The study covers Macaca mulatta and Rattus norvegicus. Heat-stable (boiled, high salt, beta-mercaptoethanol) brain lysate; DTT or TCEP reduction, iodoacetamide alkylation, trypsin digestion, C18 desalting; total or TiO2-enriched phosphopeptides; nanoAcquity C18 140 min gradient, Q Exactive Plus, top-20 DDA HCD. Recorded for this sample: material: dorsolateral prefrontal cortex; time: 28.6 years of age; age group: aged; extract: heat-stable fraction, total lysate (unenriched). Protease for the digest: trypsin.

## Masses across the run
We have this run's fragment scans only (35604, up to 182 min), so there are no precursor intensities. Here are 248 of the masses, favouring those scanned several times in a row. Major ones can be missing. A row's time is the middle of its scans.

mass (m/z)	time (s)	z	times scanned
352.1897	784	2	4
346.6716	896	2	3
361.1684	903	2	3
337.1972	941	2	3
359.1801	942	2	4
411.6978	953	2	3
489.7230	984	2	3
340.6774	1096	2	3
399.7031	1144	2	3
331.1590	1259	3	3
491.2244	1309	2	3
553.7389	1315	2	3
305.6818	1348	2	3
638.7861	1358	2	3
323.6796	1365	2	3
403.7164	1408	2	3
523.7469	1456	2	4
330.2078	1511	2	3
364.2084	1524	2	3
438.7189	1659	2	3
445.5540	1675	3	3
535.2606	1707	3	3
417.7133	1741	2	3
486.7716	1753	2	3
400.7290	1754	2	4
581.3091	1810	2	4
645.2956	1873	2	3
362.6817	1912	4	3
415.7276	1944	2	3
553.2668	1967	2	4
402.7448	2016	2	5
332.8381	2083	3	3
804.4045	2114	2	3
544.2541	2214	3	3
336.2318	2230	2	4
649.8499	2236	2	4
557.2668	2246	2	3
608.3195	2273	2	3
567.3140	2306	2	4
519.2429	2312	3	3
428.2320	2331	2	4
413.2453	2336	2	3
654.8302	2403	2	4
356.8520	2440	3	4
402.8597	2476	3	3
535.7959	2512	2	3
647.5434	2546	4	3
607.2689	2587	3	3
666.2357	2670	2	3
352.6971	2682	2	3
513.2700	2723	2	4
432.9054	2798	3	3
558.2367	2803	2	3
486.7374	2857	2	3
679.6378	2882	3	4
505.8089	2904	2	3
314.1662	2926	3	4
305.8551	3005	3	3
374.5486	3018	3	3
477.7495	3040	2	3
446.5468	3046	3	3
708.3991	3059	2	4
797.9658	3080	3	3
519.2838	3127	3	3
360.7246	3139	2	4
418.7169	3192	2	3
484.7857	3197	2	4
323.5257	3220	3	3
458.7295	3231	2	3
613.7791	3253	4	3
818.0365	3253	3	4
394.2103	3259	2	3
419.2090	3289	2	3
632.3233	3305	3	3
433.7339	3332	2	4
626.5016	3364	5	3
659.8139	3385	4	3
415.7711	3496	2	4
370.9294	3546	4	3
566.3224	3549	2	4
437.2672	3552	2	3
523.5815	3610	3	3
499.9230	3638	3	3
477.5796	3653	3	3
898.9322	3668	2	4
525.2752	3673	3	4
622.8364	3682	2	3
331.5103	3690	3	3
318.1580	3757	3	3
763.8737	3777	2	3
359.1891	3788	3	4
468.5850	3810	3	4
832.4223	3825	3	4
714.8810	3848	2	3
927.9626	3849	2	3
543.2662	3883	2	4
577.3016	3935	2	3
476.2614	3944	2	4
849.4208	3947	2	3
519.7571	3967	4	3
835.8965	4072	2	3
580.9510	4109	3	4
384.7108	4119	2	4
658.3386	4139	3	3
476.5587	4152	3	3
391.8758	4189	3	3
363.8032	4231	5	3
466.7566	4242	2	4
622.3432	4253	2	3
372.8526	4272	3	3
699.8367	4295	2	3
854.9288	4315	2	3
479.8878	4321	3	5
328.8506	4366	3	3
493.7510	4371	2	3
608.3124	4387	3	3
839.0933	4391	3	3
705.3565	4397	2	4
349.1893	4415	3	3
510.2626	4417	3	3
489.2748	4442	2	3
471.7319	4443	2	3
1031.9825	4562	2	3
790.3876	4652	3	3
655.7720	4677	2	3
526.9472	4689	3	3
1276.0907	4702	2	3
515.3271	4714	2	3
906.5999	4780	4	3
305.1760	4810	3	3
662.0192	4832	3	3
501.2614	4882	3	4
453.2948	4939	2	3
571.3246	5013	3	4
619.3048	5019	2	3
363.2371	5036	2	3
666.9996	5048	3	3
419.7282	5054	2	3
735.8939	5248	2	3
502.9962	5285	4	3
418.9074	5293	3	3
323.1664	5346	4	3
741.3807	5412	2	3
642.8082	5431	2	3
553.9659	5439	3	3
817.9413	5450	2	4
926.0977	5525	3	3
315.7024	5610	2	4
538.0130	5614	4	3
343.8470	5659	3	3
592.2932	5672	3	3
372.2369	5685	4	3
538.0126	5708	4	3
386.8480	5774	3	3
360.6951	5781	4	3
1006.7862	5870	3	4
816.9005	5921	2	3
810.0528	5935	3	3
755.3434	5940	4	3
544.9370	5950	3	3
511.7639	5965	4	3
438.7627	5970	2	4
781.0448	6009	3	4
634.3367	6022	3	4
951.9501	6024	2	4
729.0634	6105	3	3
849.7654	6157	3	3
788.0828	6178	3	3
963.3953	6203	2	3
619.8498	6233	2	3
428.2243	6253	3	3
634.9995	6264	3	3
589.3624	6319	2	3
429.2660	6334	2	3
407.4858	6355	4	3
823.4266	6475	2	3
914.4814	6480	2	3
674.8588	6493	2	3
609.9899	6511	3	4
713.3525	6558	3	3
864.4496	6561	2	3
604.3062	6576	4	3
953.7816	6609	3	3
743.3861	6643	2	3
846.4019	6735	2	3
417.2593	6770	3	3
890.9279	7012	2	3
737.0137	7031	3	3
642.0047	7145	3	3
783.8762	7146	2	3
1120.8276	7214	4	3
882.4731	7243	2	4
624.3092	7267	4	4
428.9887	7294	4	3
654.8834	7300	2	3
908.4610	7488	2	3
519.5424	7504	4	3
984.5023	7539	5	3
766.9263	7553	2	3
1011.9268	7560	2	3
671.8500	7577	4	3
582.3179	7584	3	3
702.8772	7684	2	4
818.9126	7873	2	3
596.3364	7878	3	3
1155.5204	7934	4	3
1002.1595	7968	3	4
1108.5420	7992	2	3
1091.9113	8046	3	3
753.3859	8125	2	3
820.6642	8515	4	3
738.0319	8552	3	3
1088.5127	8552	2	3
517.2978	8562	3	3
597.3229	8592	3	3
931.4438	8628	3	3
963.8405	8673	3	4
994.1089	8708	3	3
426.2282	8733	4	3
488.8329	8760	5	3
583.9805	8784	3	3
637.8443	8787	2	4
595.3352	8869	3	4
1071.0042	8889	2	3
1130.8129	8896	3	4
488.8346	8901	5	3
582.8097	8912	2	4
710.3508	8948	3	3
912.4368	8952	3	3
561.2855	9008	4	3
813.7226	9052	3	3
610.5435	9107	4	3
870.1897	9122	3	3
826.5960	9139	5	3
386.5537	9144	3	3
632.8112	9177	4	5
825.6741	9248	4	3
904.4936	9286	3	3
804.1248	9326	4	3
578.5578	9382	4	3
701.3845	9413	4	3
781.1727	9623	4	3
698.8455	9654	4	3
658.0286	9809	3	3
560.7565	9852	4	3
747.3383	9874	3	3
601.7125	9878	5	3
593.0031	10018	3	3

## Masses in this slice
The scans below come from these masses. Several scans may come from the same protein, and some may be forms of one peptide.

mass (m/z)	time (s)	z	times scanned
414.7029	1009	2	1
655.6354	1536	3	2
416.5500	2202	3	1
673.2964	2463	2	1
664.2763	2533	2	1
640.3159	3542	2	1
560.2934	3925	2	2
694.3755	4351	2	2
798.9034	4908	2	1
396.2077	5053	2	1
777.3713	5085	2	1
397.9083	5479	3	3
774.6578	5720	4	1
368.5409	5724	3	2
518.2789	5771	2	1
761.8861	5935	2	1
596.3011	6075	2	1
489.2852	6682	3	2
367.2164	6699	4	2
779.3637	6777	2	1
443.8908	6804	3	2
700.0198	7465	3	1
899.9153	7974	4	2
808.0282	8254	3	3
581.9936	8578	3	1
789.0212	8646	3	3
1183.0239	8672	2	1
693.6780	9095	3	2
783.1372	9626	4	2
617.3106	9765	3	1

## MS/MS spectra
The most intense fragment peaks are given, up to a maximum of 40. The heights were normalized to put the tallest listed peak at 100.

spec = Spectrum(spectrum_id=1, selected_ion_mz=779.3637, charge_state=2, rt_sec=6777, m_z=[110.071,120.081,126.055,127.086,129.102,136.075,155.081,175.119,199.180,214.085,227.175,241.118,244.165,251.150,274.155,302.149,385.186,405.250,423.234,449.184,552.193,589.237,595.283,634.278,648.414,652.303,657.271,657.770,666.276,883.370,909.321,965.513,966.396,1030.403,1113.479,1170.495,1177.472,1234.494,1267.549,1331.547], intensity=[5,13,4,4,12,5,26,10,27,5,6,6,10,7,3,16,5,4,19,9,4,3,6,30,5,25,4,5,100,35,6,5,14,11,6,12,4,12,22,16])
Peptide candidates:
  LLPGHNNC[Carbamidomethyl]NPLT[Phospho]K - 0.35
  something else - 0.65
Protein: DDB1- and CUL4-associated factor 4 (DCAF4, H9Z7J6), if the peptide is right
Fragment matches: y5 652.303; y9 1177.472; y9^2+ 589.237; y10 1234.494; y11 1331.547; y11^2+ 666.276; b2 227.175; y1-H2O 129.102; y11-H2O^2+ 657.271; y11-NH3^2+ 657.770; a2 199.180; Imm-H 110.071

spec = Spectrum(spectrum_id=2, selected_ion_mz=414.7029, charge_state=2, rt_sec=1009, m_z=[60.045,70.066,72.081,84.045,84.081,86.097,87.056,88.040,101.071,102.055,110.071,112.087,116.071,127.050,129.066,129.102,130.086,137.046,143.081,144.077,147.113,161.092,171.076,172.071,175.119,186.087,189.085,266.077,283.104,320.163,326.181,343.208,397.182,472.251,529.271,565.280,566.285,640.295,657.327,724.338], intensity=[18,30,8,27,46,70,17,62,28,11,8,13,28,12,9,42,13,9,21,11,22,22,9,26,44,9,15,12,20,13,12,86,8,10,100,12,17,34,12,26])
Peptide candidates:
  NGQGEPAR - 0.99
Protein: Peptidyl-prolyl cis-trans isomerase (PIN1, I2CYP4)
Fragment matches: y1 175.119; y3 343.208; y4 472.251; y5 529.271; y6 657.327; b2 172.071; y3-NH3 326.181; y6-H2O^2+ 320.163; b3-NH3 283.104; a1 87.056; a2 144.077; internal GQ 186.087; Imm-P 70.066; Imm-E-H2O 84.045; Imm-Q 101.071; Imm-E 102.055; Imm-R-NH3 112.087

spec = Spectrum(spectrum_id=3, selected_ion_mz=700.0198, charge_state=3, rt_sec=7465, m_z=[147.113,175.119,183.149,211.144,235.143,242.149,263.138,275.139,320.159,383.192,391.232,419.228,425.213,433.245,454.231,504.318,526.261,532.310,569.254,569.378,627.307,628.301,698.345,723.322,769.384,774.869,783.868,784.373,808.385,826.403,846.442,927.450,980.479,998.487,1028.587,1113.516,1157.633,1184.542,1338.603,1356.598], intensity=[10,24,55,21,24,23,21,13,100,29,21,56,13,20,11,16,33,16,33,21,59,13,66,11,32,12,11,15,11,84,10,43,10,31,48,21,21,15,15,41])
Peptide candidates:
  GVYVLPIGDADATGAATTSYR - 0.99
Protein: MAP6 domain-containing protein 1 (MAP6D1, H9FZZ6)
Fragment matches: y1 175.119; y3 425.213; y4 526.261; y5 627.307; y6 698.345; y7 769.384; y8 826.403; y9 927.450; y10 998.487; y11 1113.516; y12 1184.542; y14 1356.598; y16^2+ 783.868; b3 320.159; b4 419.228; b5 532.310; y8-H2O 808.385; y10-H2O 980.479; y16-H2O^2+ 774.869; a4 391.232; a5 504.318; internal LP-CO 183.149; internal LP 211.144; internal VY-CO 235.143; internal VY 263.138; internal PIGD 383.192; internal PIGDA 454.231; internal PIGDAD 569.254; y16^2+ 13C 784.373

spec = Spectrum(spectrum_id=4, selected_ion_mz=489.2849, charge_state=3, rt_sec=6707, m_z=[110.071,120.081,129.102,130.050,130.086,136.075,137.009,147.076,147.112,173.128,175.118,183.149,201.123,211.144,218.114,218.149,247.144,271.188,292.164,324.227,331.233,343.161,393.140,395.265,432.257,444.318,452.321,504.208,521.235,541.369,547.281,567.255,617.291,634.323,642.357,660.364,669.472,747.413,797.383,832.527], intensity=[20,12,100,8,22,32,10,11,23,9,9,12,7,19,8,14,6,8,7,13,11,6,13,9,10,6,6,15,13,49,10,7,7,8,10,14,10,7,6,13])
Peptide candidates:
  KYNDIYKPLLAK - 0.99
Protein: Nucleosome assembly protein 1-like 5 (NAP1L5, H9FSW9)
Fragment matches: y1 147.112; y2 218.149; y3 331.233; y4 444.318; y5 541.369; y5^2+ 271.188; y7 832.527; b2 292.164; b4 521.235; b5 634.323; b6 797.383; b11^2+ 660.364; y1-H2O 129.102; y1-NH3 130.086; y2-NH3 201.123; b4-NH3 504.208; b5-NH3 617.291; internal PL-CO 183.149; internal PL 211.144; internal PLL 324.227; internal NDI 343.161; internal YND 393.140; internal PLLA 395.265; internal KPLL 452.321; Imm-Y 136.075

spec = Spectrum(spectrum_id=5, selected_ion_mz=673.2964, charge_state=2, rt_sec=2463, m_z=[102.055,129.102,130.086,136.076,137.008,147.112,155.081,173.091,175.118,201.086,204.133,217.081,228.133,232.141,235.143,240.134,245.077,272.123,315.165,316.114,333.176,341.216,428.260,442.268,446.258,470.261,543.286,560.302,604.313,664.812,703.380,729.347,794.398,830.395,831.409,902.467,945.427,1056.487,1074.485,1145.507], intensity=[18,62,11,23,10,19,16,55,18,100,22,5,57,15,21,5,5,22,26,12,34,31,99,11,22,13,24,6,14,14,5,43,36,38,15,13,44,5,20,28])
Peptide candidates:
  AEAEDTGEDPVGR - 0.99
Protein: Multimerin-2 (MMRN2, F7H4X6)
Fragment matches: y1 175.118; y2 232.141; y4 428.260; y5 543.286; y7 729.347; y8 830.395; y9 945.427; y10 1074.485; y11 1145.507; b2 201.086; b3 272.123; a2 173.091; internal DT 217.081; internal ED 245.077; internal AED 316.114; Imm-E 102.055

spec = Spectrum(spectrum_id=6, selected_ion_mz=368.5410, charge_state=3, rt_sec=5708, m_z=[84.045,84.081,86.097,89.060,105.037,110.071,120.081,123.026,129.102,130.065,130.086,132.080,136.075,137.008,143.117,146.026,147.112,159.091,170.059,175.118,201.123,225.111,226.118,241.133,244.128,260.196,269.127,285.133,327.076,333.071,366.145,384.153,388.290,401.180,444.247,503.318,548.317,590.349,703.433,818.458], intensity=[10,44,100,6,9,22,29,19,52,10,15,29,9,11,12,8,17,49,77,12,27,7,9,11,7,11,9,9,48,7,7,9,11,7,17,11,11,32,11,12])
Peptide candidates:
  WVDISDKLK - 0.99
Protein: ADP-ribose pyrophosphatase, mitochondrial (NUDT9, G7MTD1)
Fragment matches: y1 147.112; y2 260.196; y3 388.290; y4 503.318; y5 590.349; y6 703.433; y7 818.458; b3 401.180; y1-H2O 129.102; y1-NH3 130.086; Imm-K-NH3 84.081; Imm-L/I 86.097; Imm-W 159.091

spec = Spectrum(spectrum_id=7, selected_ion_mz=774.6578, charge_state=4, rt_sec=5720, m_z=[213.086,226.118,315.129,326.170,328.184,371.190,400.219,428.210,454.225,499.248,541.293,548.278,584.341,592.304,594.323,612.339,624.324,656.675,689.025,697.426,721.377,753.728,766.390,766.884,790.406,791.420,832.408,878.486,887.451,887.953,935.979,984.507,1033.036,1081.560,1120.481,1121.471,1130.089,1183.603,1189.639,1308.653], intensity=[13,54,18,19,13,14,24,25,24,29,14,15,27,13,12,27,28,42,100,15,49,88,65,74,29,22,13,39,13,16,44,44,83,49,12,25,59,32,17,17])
Peptide candidates:
  GAEGILAPQPPPPPPQQHQERPGAAAIGSAR - 0.90
Protein: Ataxin 2 like (ATXN2L, A0A5F8AD48)
Fragment matches: y17^2+ 887.451; y18^2+ 935.979; y18^3+ 624.324; y19^2+ 984.507; y19^3+ 656.675; y20^2+ 1033.036; y20^3+ 689.025; y21^2+ 1081.560; y21^3+ 721.377; y22^2+ 1130.089; y22^3+ 753.728; b4 315.129; b5 428.210; b6 541.293; b7 612.339; y15-NH3^2+ 766.390; b7-H2O 594.323; a5 400.219; a7 584.341; internal PQ 226.118; internal AEGI 371.190; internal PPPQQ 548.278; y17^2+ 13C 887.953

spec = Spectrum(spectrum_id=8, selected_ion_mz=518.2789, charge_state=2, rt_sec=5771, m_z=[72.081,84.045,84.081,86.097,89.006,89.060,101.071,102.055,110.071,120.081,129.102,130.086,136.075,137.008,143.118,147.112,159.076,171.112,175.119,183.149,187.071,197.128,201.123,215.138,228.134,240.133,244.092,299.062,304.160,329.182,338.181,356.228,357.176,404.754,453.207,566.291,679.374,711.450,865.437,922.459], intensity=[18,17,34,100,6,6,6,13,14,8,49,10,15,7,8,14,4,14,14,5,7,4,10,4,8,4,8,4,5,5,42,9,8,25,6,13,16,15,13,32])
Peptide candidates:
  LGGEILDYR - 0.99
Protein: Actin binding LIM protein family member 2 (ABLIM2, A0A1D5Q133)
Fragment matches: y1 175.119; y2 338.181; y3 453.207; y4 566.291; y5 679.374; y7 865.437; y8 922.459; b2 171.112; b3 228.134; b4 357.176; a2 143.118; a4 329.182; internal GE-CO 159.076; internal GE 187.071; internal GGE 244.092; Imm-E-H2O 84.045; Imm-L/I 86.097; Imm-E 102.055; Imm-Y 136.075

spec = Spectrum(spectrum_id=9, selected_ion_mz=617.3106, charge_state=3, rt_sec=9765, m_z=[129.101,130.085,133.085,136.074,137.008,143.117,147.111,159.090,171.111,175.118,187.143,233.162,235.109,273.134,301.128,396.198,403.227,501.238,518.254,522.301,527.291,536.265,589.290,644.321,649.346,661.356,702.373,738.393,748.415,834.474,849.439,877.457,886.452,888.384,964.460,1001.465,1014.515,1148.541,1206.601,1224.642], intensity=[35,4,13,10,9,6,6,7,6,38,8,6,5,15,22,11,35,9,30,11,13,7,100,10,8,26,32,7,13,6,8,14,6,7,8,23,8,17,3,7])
Peptide candidates:
  LGDTKELEDFIADLDR - 0.99
Protein: Regulator of cell cycle (RGCC, F6PM60)
Fragment matches: y1 175.118; y3 403.227; y4 518.254; y5 589.290; y6 702.373; y7 849.439; y8 964.460; y10 1206.601; b2 171.111; b6 644.321; b8 886.452; b9 1001.465; b9^2+ 501.238; b10 1148.541; a2 143.117

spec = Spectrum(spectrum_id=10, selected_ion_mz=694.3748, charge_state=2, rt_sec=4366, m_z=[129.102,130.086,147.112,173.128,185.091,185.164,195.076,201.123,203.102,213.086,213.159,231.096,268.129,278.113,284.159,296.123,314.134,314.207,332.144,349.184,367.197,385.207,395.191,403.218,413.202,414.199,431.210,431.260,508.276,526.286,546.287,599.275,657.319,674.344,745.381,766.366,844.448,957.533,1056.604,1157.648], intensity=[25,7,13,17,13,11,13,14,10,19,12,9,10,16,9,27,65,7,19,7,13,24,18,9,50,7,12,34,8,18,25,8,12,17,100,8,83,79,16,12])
Peptide candidates:
  ETTVLVAQDGNIK - 0.99
Protein: Versican core protein (Fragments) (Vcan, Q9ERB4, Rattus norvegicus)
Fragment matches: y1 147.112; y4 431.260; y5 546.287; y6 674.344; y7 745.381; y8 844.448; y9 957.533; y10 1056.604; y11 1157.648; b2 231.096; b3 332.144; b4 431.210; y1-H2O 129.102; y1-NH3 130.086; y6-NH3 657.319; b2-H2O 213.086; b3-H2O 314.134; b4-H2O 413.202; b5-H2O 526.286; a2 203.102; a4 403.218; internal TV-CO 173.128; internal VL-CO 185.164; internal TV 201.123; internal VL 213.159; internal TVL 314.207; internal VAQD 414.199

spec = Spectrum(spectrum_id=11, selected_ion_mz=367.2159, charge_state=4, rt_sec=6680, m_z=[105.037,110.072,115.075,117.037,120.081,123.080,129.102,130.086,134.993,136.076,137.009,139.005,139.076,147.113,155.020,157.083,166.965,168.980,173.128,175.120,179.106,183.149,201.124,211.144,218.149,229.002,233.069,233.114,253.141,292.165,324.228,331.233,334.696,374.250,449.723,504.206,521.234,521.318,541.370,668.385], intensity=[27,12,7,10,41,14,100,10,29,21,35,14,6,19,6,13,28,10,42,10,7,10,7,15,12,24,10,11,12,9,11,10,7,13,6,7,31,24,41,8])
Same neutral mass as scan 4, at another charge and at about the same time. The peaks in common include scan 4's b2, b4, y1, y2, y3 and y5.
Peptide candidates:
  KYNDIYKPLLAK - 0.99
Protein: Nucleosome assembly protein 1-like 5 (NAP1L5, H9FSW9)
Fragment matches: y1 147.113; y2 218.149; y3 331.233; y5 541.370; b2 292.165; b4 521.234; y1-H2O 129.102; y1-NH3 130.086; y2-NH3 201.124; b4-NH3 504.206; internal PLL 324.228; Imm-Y 136.076

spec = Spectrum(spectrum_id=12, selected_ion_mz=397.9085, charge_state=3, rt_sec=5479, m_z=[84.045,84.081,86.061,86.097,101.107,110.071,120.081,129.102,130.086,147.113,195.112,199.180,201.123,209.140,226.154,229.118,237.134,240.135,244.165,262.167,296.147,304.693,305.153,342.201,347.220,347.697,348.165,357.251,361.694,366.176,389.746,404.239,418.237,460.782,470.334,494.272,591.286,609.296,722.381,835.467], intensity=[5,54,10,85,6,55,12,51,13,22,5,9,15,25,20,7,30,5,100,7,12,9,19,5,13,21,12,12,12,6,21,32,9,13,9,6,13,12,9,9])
Peptide candidates:
  HVEKDILIPK - 0.99
Protein: COX assembly mitochondrial protein (CMC1, H9FQG0)
Fragment matches: y1 147.113; y2 244.165; y3 357.251; y4 470.334; b2 237.134; b3 366.176; b4 494.272; b5 609.296; b5^2+ 305.153; b6 722.381; b6^2+ 361.694; b7 835.467; b7^2+ 418.237; y1-H2O 129.102; y1-NH3 130.086; y2-H2O 226.154; b3-H2O 348.165; b5-H2O 591.286; b5-H2O^2+ 296.147; a2 209.140; internal VE-CO 201.123; internal VE 229.118; internal DIL 342.201; Imm-E-H2O 84.045; Imm-K-NH3 84.081; Imm-L/I 86.097; Imm-K 101.107; Imm-H 110.071

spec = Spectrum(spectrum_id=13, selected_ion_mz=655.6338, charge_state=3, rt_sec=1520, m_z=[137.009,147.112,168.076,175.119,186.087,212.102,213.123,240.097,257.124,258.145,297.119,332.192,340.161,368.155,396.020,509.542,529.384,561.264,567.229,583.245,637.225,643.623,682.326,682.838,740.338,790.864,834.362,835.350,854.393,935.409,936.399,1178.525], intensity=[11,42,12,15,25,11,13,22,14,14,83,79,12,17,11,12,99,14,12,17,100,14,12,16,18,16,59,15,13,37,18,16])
Peptide candidates: not identified

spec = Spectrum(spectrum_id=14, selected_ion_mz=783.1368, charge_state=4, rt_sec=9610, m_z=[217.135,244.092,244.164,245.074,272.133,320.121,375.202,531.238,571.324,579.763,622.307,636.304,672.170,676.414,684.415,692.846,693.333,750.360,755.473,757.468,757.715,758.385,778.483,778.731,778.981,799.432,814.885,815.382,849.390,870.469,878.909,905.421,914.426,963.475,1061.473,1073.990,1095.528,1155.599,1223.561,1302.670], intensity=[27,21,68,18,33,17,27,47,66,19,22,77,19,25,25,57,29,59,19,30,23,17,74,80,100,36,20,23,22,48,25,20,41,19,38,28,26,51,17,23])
Peptide candidates:
  RN[Deamidated]GAAGPHSPDPLLDEQAFGDLADLPVMPK - 0.95
Protein: CDC42 effector protein 4 (CDC42EP4, F7F354)
Fragment matches: y2 244.164; y3 375.202; y5 571.324; y7 799.432; y8 870.469; y11 1155.599; y12 1302.670; b2 272.133; b9 849.390; b11 1061.473; b11^2+ 531.238; b12^2+ 579.763; b13^2+ 636.304; b14^2+ 692.846; b15^2+ 750.360; b16^2+ 814.885; b17^2+ 878.909; b18^2+ 914.426; b21^2+ 1073.990; b24^2+ 1223.561; b18-H2O^2+ 905.421; internal N[Deamidated]GA 244.092; internal DE 245.074; internal FGD 320.121; b16^2+ 13C 815.382

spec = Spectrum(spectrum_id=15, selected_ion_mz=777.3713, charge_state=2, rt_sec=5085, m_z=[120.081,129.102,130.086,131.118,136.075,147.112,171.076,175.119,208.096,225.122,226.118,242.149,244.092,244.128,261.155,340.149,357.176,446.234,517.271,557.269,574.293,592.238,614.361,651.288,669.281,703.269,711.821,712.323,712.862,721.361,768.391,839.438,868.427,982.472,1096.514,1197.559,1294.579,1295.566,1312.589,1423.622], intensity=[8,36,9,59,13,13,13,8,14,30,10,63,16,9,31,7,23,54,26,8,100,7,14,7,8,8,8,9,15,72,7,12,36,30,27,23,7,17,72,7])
Peptide candidates:
  LQDTNNFFGAGQNK - 0.99
Protein: Calcium/calmodulin-dependent protein kinase II inhibitor 1 (CAMK2N1, F7HAQ0)
Fragment matches: y1 147.112; y2 261.155; y4 446.234; y5 517.271; y6 574.293; y7 721.361; y8 868.427; y9 982.472; y10 1096.514; y11 1197.559; y12 1312.589; b2 242.149; b3 357.176; y1-H2O 129.102; y1-NH3 130.086; y2-NH3 244.128; y6-NH3 557.269; y12-H2O 1294.579; y12-NH3 1295.566; y13-NH3 1423.622; y13-H2O^2+ 711.821; b2-NH3 225.122; b3-NH3 340.149; b6-NH3 669.281; internal QD 244.092; Imm-F 120.081; y13-H2O^2+ 13C 712.323

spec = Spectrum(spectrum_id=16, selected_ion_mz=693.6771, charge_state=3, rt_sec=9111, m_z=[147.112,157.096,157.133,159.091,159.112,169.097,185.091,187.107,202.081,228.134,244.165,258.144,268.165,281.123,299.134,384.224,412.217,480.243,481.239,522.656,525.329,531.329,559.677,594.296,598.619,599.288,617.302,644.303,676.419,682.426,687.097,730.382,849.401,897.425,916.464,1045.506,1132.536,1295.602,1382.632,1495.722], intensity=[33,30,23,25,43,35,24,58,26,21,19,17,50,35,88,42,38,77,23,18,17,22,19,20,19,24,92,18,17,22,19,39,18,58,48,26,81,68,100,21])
Peptide candidates:
  VSVPSNLSYSEWLHGFEK - 0.99
Protein: Kinectin 1 (KTN1, A0A1D5R536)
Fragment matches: y1 147.112; y4 480.243; y5 617.302; y6 730.382; y7 916.464; y8 1045.506; y9 1132.536; y10 1295.602; y11 1382.632; y12 1495.722; y15^2+ 897.425; y15^3+ 598.619; b2 187.107; y2-H2O 258.144; y5-H2O 599.288; b2-H2O 169.097; b3-H2O 268.165; a2 159.112; internal PS-CO 157.096; internal PS 185.091; internal SN 202.081; internal NL 228.134; internal PSN-H2O 281.123; internal PSN 299.134; internal PSNL 412.217; Imm-W 159.091

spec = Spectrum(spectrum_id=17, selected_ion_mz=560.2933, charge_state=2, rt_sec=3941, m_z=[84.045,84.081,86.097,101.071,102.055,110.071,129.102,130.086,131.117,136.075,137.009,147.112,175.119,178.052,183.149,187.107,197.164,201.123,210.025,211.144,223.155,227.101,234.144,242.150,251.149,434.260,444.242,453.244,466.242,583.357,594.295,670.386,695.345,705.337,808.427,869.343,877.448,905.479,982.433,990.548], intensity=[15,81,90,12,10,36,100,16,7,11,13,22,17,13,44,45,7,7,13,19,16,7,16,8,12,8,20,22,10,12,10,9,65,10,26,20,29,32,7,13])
Peptide candidates:
  DVPLTQYQR - 0.99
Protein: MAP6 domain-containing protein 1 (MAP6D1, H9FZZ6)
Fragment matches: y1 175.119; y3 466.242; y4 594.295; y5 695.345; y6 808.427; y7 905.479; y7^2+ 453.244; y7-H2O^2+ 444.242; a2 187.107; Imm-Q-NH3 84.045; Imm-L/I 86.097; Imm-Q 101.071; Imm-Y 136.075

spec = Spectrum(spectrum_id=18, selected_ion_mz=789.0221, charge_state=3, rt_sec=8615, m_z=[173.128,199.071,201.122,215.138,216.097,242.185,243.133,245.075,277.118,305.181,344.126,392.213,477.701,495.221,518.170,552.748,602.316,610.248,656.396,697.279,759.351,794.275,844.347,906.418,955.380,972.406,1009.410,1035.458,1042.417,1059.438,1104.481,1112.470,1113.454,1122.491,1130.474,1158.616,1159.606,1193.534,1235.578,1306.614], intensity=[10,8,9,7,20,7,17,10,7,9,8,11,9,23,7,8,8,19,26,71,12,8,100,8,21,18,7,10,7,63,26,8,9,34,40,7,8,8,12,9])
Peptide candidates:
  IKSGEEDFESLASQFSDCSSAK - 0.99
Protein: Peptidyl-prolyl cis-trans isomerase (PIN1, I2CYP4)
Fragment matches: y3 305.181; y4 392.213; y5 495.221; y6 610.248; y7 697.279; y8 844.347; y9 972.406; y10 1059.438; y11 1130.474; b2 242.185; b7 759.351; b8 906.418; b9 1035.458; b10 1122.491; b11 1235.578; b12 1306.614; y2-NH3 201.122; y9-NH3 955.380; y9-H2O^2+ 477.701; y10-NH3 1042.417; y11-H2O 1112.470; y11-NH3 1113.454; b10-H2O 1104.481; b10-H2O^2+ 552.748; internal SQ 216.097; internal ED 245.075; internal FE 277.118

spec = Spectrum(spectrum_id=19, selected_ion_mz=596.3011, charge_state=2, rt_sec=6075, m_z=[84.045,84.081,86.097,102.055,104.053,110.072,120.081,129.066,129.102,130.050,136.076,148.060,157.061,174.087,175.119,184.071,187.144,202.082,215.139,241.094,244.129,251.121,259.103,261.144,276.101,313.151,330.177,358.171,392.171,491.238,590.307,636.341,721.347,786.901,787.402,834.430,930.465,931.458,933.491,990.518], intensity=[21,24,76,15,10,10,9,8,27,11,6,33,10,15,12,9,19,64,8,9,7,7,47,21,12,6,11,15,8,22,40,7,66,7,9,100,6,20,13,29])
Peptide candidates:
  NSGVLMVVNCR - 0.99
Protein: COX assembly mitochondrial protein (CMC1, H9FQG0)
Fragment matches: y1 175.119; y3 392.171; y4 491.238; y5 590.307; y6 721.347; y7 834.430; y8 933.491; y9 990.518; b2 202.082; b3 259.103; b4 358.171; b2-H2O 184.071; b3-H2O 241.094; a2 174.087; a4 330.177; internal SGV 244.129; Imm-L/I 86.097; Imm-M 104.053

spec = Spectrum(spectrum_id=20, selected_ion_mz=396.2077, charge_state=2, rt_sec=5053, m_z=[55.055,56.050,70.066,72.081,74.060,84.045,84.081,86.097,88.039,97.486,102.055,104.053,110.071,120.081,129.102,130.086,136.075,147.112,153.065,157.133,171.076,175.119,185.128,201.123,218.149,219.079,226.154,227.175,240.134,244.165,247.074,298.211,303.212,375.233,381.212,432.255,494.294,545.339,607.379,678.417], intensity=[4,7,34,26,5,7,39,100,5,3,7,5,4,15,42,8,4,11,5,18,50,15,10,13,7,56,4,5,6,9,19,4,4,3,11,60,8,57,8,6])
Peptide candidates:
  DMLGSLR - 0.95
Protein: CDC42 effector protein 4 (CDC42EP4, F7F354)
Fragment matches: y1 175.119; y3 375.233; y4 432.255; y5 545.339; b2 247.074; a1 88.039; a2 219.079; internal SL 201.123; Imm-L/I 86.097; Imm-M 104.053
Likely co-fragmented peptide: LAILYAK, 2+, precursor 396.26. Ions: y1 147.112; b2 185.128; y2 218.149; b3 298.211; y3 381.212; y4 494.294; y5 607.379; y6 678.417

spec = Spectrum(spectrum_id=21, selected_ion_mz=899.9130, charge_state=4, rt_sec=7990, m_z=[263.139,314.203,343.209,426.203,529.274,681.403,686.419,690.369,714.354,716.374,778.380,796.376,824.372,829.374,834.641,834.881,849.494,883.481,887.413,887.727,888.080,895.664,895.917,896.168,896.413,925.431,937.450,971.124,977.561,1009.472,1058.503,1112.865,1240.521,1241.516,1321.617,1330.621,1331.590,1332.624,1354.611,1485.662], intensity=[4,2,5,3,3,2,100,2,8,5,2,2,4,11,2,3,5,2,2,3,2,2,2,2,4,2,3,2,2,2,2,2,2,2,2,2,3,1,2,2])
Peptide candidates:
  VYYFNHITNASQWERPSGNSSSGGKN[Deamidated]GQGEPAR - 0.90
Protein: Peptidyl-prolyl cis-trans isomerase (PIN1, I2CYP4)
Fragment matches: y3 343.209; y5 529.274; y7 714.354; y8 829.374; y14 1332.624; y26^2+ 1330.621; y26^3+ 887.413; b2 263.139; b3 426.203; b6 824.372; b7 937.450; y16-H2O 1485.662; y26-H2O^2+ 1321.617; a6 796.376; precursor-NH3^4+ 895.664; precursor-NH3^4+ 13C 895.917; precursor-NH3^4+ 13C2 896.168; precursor-NH3^4+ 13C3 896.413

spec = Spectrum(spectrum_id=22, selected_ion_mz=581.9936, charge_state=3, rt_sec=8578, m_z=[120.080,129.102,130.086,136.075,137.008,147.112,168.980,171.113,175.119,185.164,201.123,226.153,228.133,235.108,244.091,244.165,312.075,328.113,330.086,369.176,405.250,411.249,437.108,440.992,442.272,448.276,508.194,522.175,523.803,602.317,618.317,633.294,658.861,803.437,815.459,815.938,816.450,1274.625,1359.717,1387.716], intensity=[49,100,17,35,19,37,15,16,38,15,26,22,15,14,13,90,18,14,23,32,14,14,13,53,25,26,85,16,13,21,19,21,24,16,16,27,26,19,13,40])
Peptide candidates:
  LGGEILDYRDLAALPK - 0.99
Protein: Actin binding LIM protein family member 2 (ABLIM2, A0A1D5Q133)
Fragment matches: y1 147.112; y2 244.165; y8^2+ 442.272; y9^2+ 523.803; y15^2+ 815.938; b2 171.113; b3 228.133; b13 1387.716; y1-H2O 129.102; y1-NH3 130.086; y2-H2O 226.153; a13 1359.717; internal GGE 244.091; Imm-Y 136.075

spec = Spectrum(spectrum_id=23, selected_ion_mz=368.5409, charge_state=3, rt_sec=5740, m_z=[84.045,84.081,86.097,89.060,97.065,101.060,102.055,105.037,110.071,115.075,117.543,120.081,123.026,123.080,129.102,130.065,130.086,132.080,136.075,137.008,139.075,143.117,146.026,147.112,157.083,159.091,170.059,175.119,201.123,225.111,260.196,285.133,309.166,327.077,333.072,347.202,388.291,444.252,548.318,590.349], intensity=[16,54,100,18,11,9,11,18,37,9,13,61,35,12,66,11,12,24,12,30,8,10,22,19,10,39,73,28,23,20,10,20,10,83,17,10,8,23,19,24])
The same precursor as scan 6. The peaks in common include that scan's y1, y2, y3 and y5.
Peptide candidates:
  WVDISDKLK - 0.99
Protein: ADP-ribose pyrophosphatase, mitochondrial (NUDT9, G7MTD1)
Fragment matches: y1 147.112; y2 260.196; y3 388.291; y5 590.349; y1-H2O 129.102; y1-NH3 130.086; Imm-K-NH3 84.081; Imm-L/I 86.097; Imm-W 159.091

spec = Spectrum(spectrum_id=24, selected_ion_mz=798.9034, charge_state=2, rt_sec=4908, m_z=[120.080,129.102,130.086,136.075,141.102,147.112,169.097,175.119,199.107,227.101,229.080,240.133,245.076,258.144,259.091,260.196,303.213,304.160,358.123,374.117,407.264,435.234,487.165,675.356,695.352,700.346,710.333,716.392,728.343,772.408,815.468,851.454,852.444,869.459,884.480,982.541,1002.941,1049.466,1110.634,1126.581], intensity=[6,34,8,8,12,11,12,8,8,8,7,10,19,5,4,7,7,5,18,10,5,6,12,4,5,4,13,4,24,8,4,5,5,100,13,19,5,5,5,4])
Peptide candidates:
  [Acetyl]-ADEEKLPPGWEKR - 0.99
Protein: Peptidyl-prolyl cis-trans isomerase (PIN1, I2CYP4)
Fragment matches: y1 175.119; y2 303.213; y5 675.356; y6 772.408; y7 869.459; y7^2+ 435.234; y8 982.541; y9 1110.634; b2 229.080; b3 358.123; b4 487.165; b6 728.343; y7-H2O 851.454; b6-H2O 710.333; a6 700.346; internal EK-H2O 240.133; internal DE 245.076; internal EK 258.144; internal EE 259.091; internal DEE 374.117; internal PPGWEK 695.352

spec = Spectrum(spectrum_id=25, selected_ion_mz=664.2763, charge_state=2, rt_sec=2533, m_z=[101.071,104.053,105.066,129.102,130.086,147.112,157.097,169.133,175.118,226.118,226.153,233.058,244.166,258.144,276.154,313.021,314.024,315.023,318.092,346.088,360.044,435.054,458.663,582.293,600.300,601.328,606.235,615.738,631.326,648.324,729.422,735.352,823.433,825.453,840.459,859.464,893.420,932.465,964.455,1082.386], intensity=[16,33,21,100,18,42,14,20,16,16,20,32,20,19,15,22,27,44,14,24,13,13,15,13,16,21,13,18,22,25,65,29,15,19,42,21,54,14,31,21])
Peptide candidates:
  ECMAGTSGSEEVK - 0.99
Protein: Kinectin 1 (KTN1, A0A1D5R536)
Fragment matches: y1 147.112; y6 648.324; y7 735.352; y9 893.420; y10 964.455; b2 233.058; b11 1082.386; y1-H2O 129.102; y1-NH3 130.086; b3-H2O 346.088; Imm-M 104.053

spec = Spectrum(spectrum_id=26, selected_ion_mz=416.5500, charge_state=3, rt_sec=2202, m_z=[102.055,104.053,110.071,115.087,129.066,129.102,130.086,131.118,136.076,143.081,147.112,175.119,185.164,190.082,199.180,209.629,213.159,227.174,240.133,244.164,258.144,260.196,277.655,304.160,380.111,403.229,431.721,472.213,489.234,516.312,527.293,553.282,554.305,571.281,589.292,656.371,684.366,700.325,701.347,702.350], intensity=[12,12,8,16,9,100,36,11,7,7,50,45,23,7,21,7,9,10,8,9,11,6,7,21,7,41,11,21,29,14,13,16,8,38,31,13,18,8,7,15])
Peptide candidates:
  AAKDEVSESRR - 0.99
Protein: Neurofilament light polypeptide (NEFL, F7ED68)
Fragment matches: y1 175.119; y3^2+ 209.629; y7^2+ 431.721; y8^2+ 489.234; y9^2+ 553.282; b2 143.081; b7 701.347; a2 115.087; Imm-E 102.055

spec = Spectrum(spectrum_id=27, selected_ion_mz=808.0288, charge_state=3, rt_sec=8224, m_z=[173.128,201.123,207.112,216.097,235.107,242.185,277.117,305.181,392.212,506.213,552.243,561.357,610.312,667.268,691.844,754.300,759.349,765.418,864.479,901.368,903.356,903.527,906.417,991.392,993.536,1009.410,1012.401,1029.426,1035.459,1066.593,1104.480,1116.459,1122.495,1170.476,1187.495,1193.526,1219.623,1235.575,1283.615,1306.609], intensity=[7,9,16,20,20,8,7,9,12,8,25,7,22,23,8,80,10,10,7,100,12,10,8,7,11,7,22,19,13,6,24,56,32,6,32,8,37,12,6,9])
Against scan 18, the neutral mass is about 57.02 Da heavier. Shared peaks include scan 18's b7, b8, b9, b10, b11, b12, y3 and y4. Shifted by that mass: that scan's y5 to 552.243, y6 to 667.268, y7 to 754.300, y8 to 901.368, y9 to 1029.426.
Peptide candidates:
  IKSGEEDFESLASQFSDC[Carbamidomethyl]SSAK - 0.99
Protein: Peptidyl-prolyl cis-trans isomerase (PIN1, I2CYP4)
Fragment matches: y3 305.181; y4 392.212; y5 552.243; y6 667.268; y7 754.300; y8 901.368; y9 1029.426; y10 1116.459; y11 1187.495; b2 242.185; b7 759.349; b8 906.417; b9 1035.459; b10 1122.495; b11 1235.575; b12 1306.609; y2-NH3 201.123; y9-NH3 1012.401; y9-H2O^2+ 506.213; y11-NH3 1170.476; b10-H2O 1104.480; internal FS-CO 207.112; internal SQ 216.097; internal FS 235.107; internal FE 277.117

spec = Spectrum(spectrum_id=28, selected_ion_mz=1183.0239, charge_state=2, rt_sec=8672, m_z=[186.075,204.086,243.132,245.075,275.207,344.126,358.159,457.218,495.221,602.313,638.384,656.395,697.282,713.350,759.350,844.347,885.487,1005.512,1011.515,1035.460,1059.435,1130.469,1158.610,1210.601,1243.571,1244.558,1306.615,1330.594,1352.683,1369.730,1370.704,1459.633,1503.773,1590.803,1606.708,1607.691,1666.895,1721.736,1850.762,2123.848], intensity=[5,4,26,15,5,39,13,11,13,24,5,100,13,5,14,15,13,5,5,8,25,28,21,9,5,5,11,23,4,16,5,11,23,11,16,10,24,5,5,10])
The same neutral mass as scan 18, in a different charge state. The peaks in common include that scan's b7, b9, b12, y5, y7, y8, y10 and y11.
Peptide candidates:
  IKSGEEDFESLASQFSDCSSAK - 0.99
Protein: Peptidyl-prolyl cis-trans isomerase (PIN1, I2CYP4)
Fragment matches: y5 495.221; y7 697.282; y8 844.347; y10 1059.435; y11 1130.469; y12 1243.571; y13 1330.594; y14 1459.633; y15 1606.708; y16 1721.736; y17 1850.762; y20 2123.848; b7 759.350; b9 1035.460; b12 1306.615

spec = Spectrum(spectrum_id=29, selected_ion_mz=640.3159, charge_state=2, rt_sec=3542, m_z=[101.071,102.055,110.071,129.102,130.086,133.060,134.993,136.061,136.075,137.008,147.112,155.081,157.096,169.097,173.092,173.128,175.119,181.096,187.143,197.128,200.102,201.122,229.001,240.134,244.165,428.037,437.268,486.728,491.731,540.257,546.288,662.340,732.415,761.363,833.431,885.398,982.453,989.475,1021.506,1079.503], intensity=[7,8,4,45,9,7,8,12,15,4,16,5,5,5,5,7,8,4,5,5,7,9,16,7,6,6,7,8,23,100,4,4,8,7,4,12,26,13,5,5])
Peptide candidates:
  LSPPGSSAASSYR - 0.90
Protein: Emerin (EMD, F7GCL3)
Fragment matches: y1 175.119; y9 885.398; y10 982.453; y10^2+ 491.731; y11 1079.503; y11^2+ 540.257; b2 201.122; a2 173.128; internal PG 155.081; Imm-Y 136.075

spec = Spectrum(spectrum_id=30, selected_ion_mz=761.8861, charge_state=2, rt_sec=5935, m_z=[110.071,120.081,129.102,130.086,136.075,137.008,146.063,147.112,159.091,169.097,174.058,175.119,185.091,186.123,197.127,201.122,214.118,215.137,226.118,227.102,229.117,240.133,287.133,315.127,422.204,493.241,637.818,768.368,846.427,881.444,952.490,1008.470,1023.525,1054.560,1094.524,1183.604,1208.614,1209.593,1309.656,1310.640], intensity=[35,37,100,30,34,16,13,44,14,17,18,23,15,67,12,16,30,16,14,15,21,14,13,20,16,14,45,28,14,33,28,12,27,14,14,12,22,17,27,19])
Peptide candidates:
  NVTGQAALFQASGMK - 0.99
Protein: Phosphatase and actin regulator (PHACTR3, F7GM42)
Fragment matches: y1 147.112; y4 422.204; y5 493.241; y7 768.368; y8 881.444; y9 952.490; y10 1023.525; y12 1208.614; y13 1309.656; b2 214.118; y1-H2O 129.102; y1-NH3 130.086; a2 186.123; internal VT 201.122; internal TGQ 287.133; Imm-F 120.081

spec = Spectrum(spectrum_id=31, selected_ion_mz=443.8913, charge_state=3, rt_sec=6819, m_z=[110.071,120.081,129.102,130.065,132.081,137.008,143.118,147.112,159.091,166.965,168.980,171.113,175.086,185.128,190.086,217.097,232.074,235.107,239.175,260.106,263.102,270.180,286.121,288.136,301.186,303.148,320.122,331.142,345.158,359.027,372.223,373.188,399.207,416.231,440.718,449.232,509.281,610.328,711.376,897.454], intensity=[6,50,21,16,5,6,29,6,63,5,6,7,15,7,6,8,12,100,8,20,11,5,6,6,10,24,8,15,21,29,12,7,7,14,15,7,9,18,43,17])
Peptide candidates:
  DFGLWTTHAGPK - 0.99
Protein: MAP6 domain-containing protein 1 (MAP6D1, H9FZZ6)
Fragment matches: y1 147.112; y3 301.186; y4 372.223; y5 509.281; y6 610.328; y7 711.376; y8 897.454; y8^2+ 449.232; b2 263.102; b3 320.122; y1-H2O 129.102; y8-NH3^2+ 440.718; a2 235.107; internal GL-CO 143.118; internal GL 171.113; Imm-H 110.071; Imm-F 120.081; Imm-W 159.091

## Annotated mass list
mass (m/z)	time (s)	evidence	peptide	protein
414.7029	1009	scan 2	NGQGEPAR	PIN1
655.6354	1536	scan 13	unknown	-
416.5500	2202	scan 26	AAKDEVSESRR	NEFL
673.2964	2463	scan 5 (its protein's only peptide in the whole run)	AEAEDTGEDPVGR	MMRN2 (rests on one peptide)
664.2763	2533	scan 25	ECMAGTSGSEEVK	KTN1
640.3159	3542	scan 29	LSPPGSSAASSYR	EMD
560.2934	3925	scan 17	DVPLTQYQR	MAP6D1
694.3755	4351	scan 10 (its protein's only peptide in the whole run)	ETTVLVAQDGNIK	Vcan (rests on one peptide)
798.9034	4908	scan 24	[Acetyl]-ADEEKLPPGWEKR	PIN1
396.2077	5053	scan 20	DMLGSLR	CDC42EP4
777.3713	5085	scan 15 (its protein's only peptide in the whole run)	LQDTNNFFGAGQNK	CAMK2N1 (rests on one peptide)
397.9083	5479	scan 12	HVEKDILIPK	CMC1
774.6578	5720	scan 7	GAEGILAPQPPPPPPQQHQERPGAAAIGSAR	ATXN2L
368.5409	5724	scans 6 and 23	WVDISDKLK	NUDT9
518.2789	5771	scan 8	LGGEILDYR	ABLIM2
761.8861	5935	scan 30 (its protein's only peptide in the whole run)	NVTGQAALFQASGMK	PHACTR3 (rests on one peptide)
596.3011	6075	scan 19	NSGVLMVVNCR	CMC1
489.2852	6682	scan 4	KYNDIYKPLLAK	NAP1L5
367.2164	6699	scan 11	KYNDIYKPLLAK	NAP1L5
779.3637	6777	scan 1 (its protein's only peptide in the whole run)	LLPGHNNC[Carbamidomethyl]NPLT[Phospho]K (only a guess)	DCAF4, if the peptide is right (rests on one peptide)
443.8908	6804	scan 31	DFGLWTTHAGPK	MAP6D1
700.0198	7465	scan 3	GVYVLPIGDADATGAATTSYR	MAP6D1
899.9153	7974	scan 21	VYYFNHITNASQWERPSGNSSSGGKN[Deamidated]GQGEPAR	PIN1
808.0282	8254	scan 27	IKSGEEDFESLASQFSDC[Carbamidomethyl]SSAK	PIN1
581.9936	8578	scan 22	LGGEILDYRDLAALPK	ABLIM2
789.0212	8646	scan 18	IKSGEEDFESLASQFSDCSSAK	PIN1
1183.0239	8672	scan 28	IKSGEEDFESLASQFSDCSSAK	PIN1
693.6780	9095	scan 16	VSVPSNLSYSEWLHGFEK	KTN1
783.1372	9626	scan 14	RN[Deamidated]GAAGPHSPDPLLDEQAFGDLADLPVMPK	CDC42EP4
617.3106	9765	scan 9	LGDTKELEDFIADLDR	RGCC

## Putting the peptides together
- Scans 2, 18, 21, 24, 27 and 28: 4 peptides of Peptidyl-prolyl cis-trans isomerase (PIN1, I2CYP4). These scans cover residues 2-14, 22-54 and 96-117 of its 163 residues.
- Scans 3, 17 and 31: 3 peptides of MAP6 domain-containing protein 1 (MAP6D1, H9FZZ6). These scans cover residues 63-83 and 114-134 of its 199 residues.
- Scans 8 and 22: 2 peptides of Actin binding LIM protein family member 2 (ABLIM2, A0A1D5Q133). These scans cover residues 329-344 of its 766 residues.
- Scans 12 and 19: 2 peptides of COX assembly mitochondrial protein (CMC1, H9FQG0). These scans cover residues 12-21 and 44-54 of its 106 residues.
- Scans 14 and 20: 2 peptides of CDC42 effector protein 4 (CDC42EP4, F7F354). These scans cover residues 101-107 and 166-195 of its 356 residues.
- Scans 16 and 25: 2 peptides of Kinectin 1 (KTN1, A0A1D5R536). These scans cover residues 1083-1100 and 1104-1116 of its 1357 residues.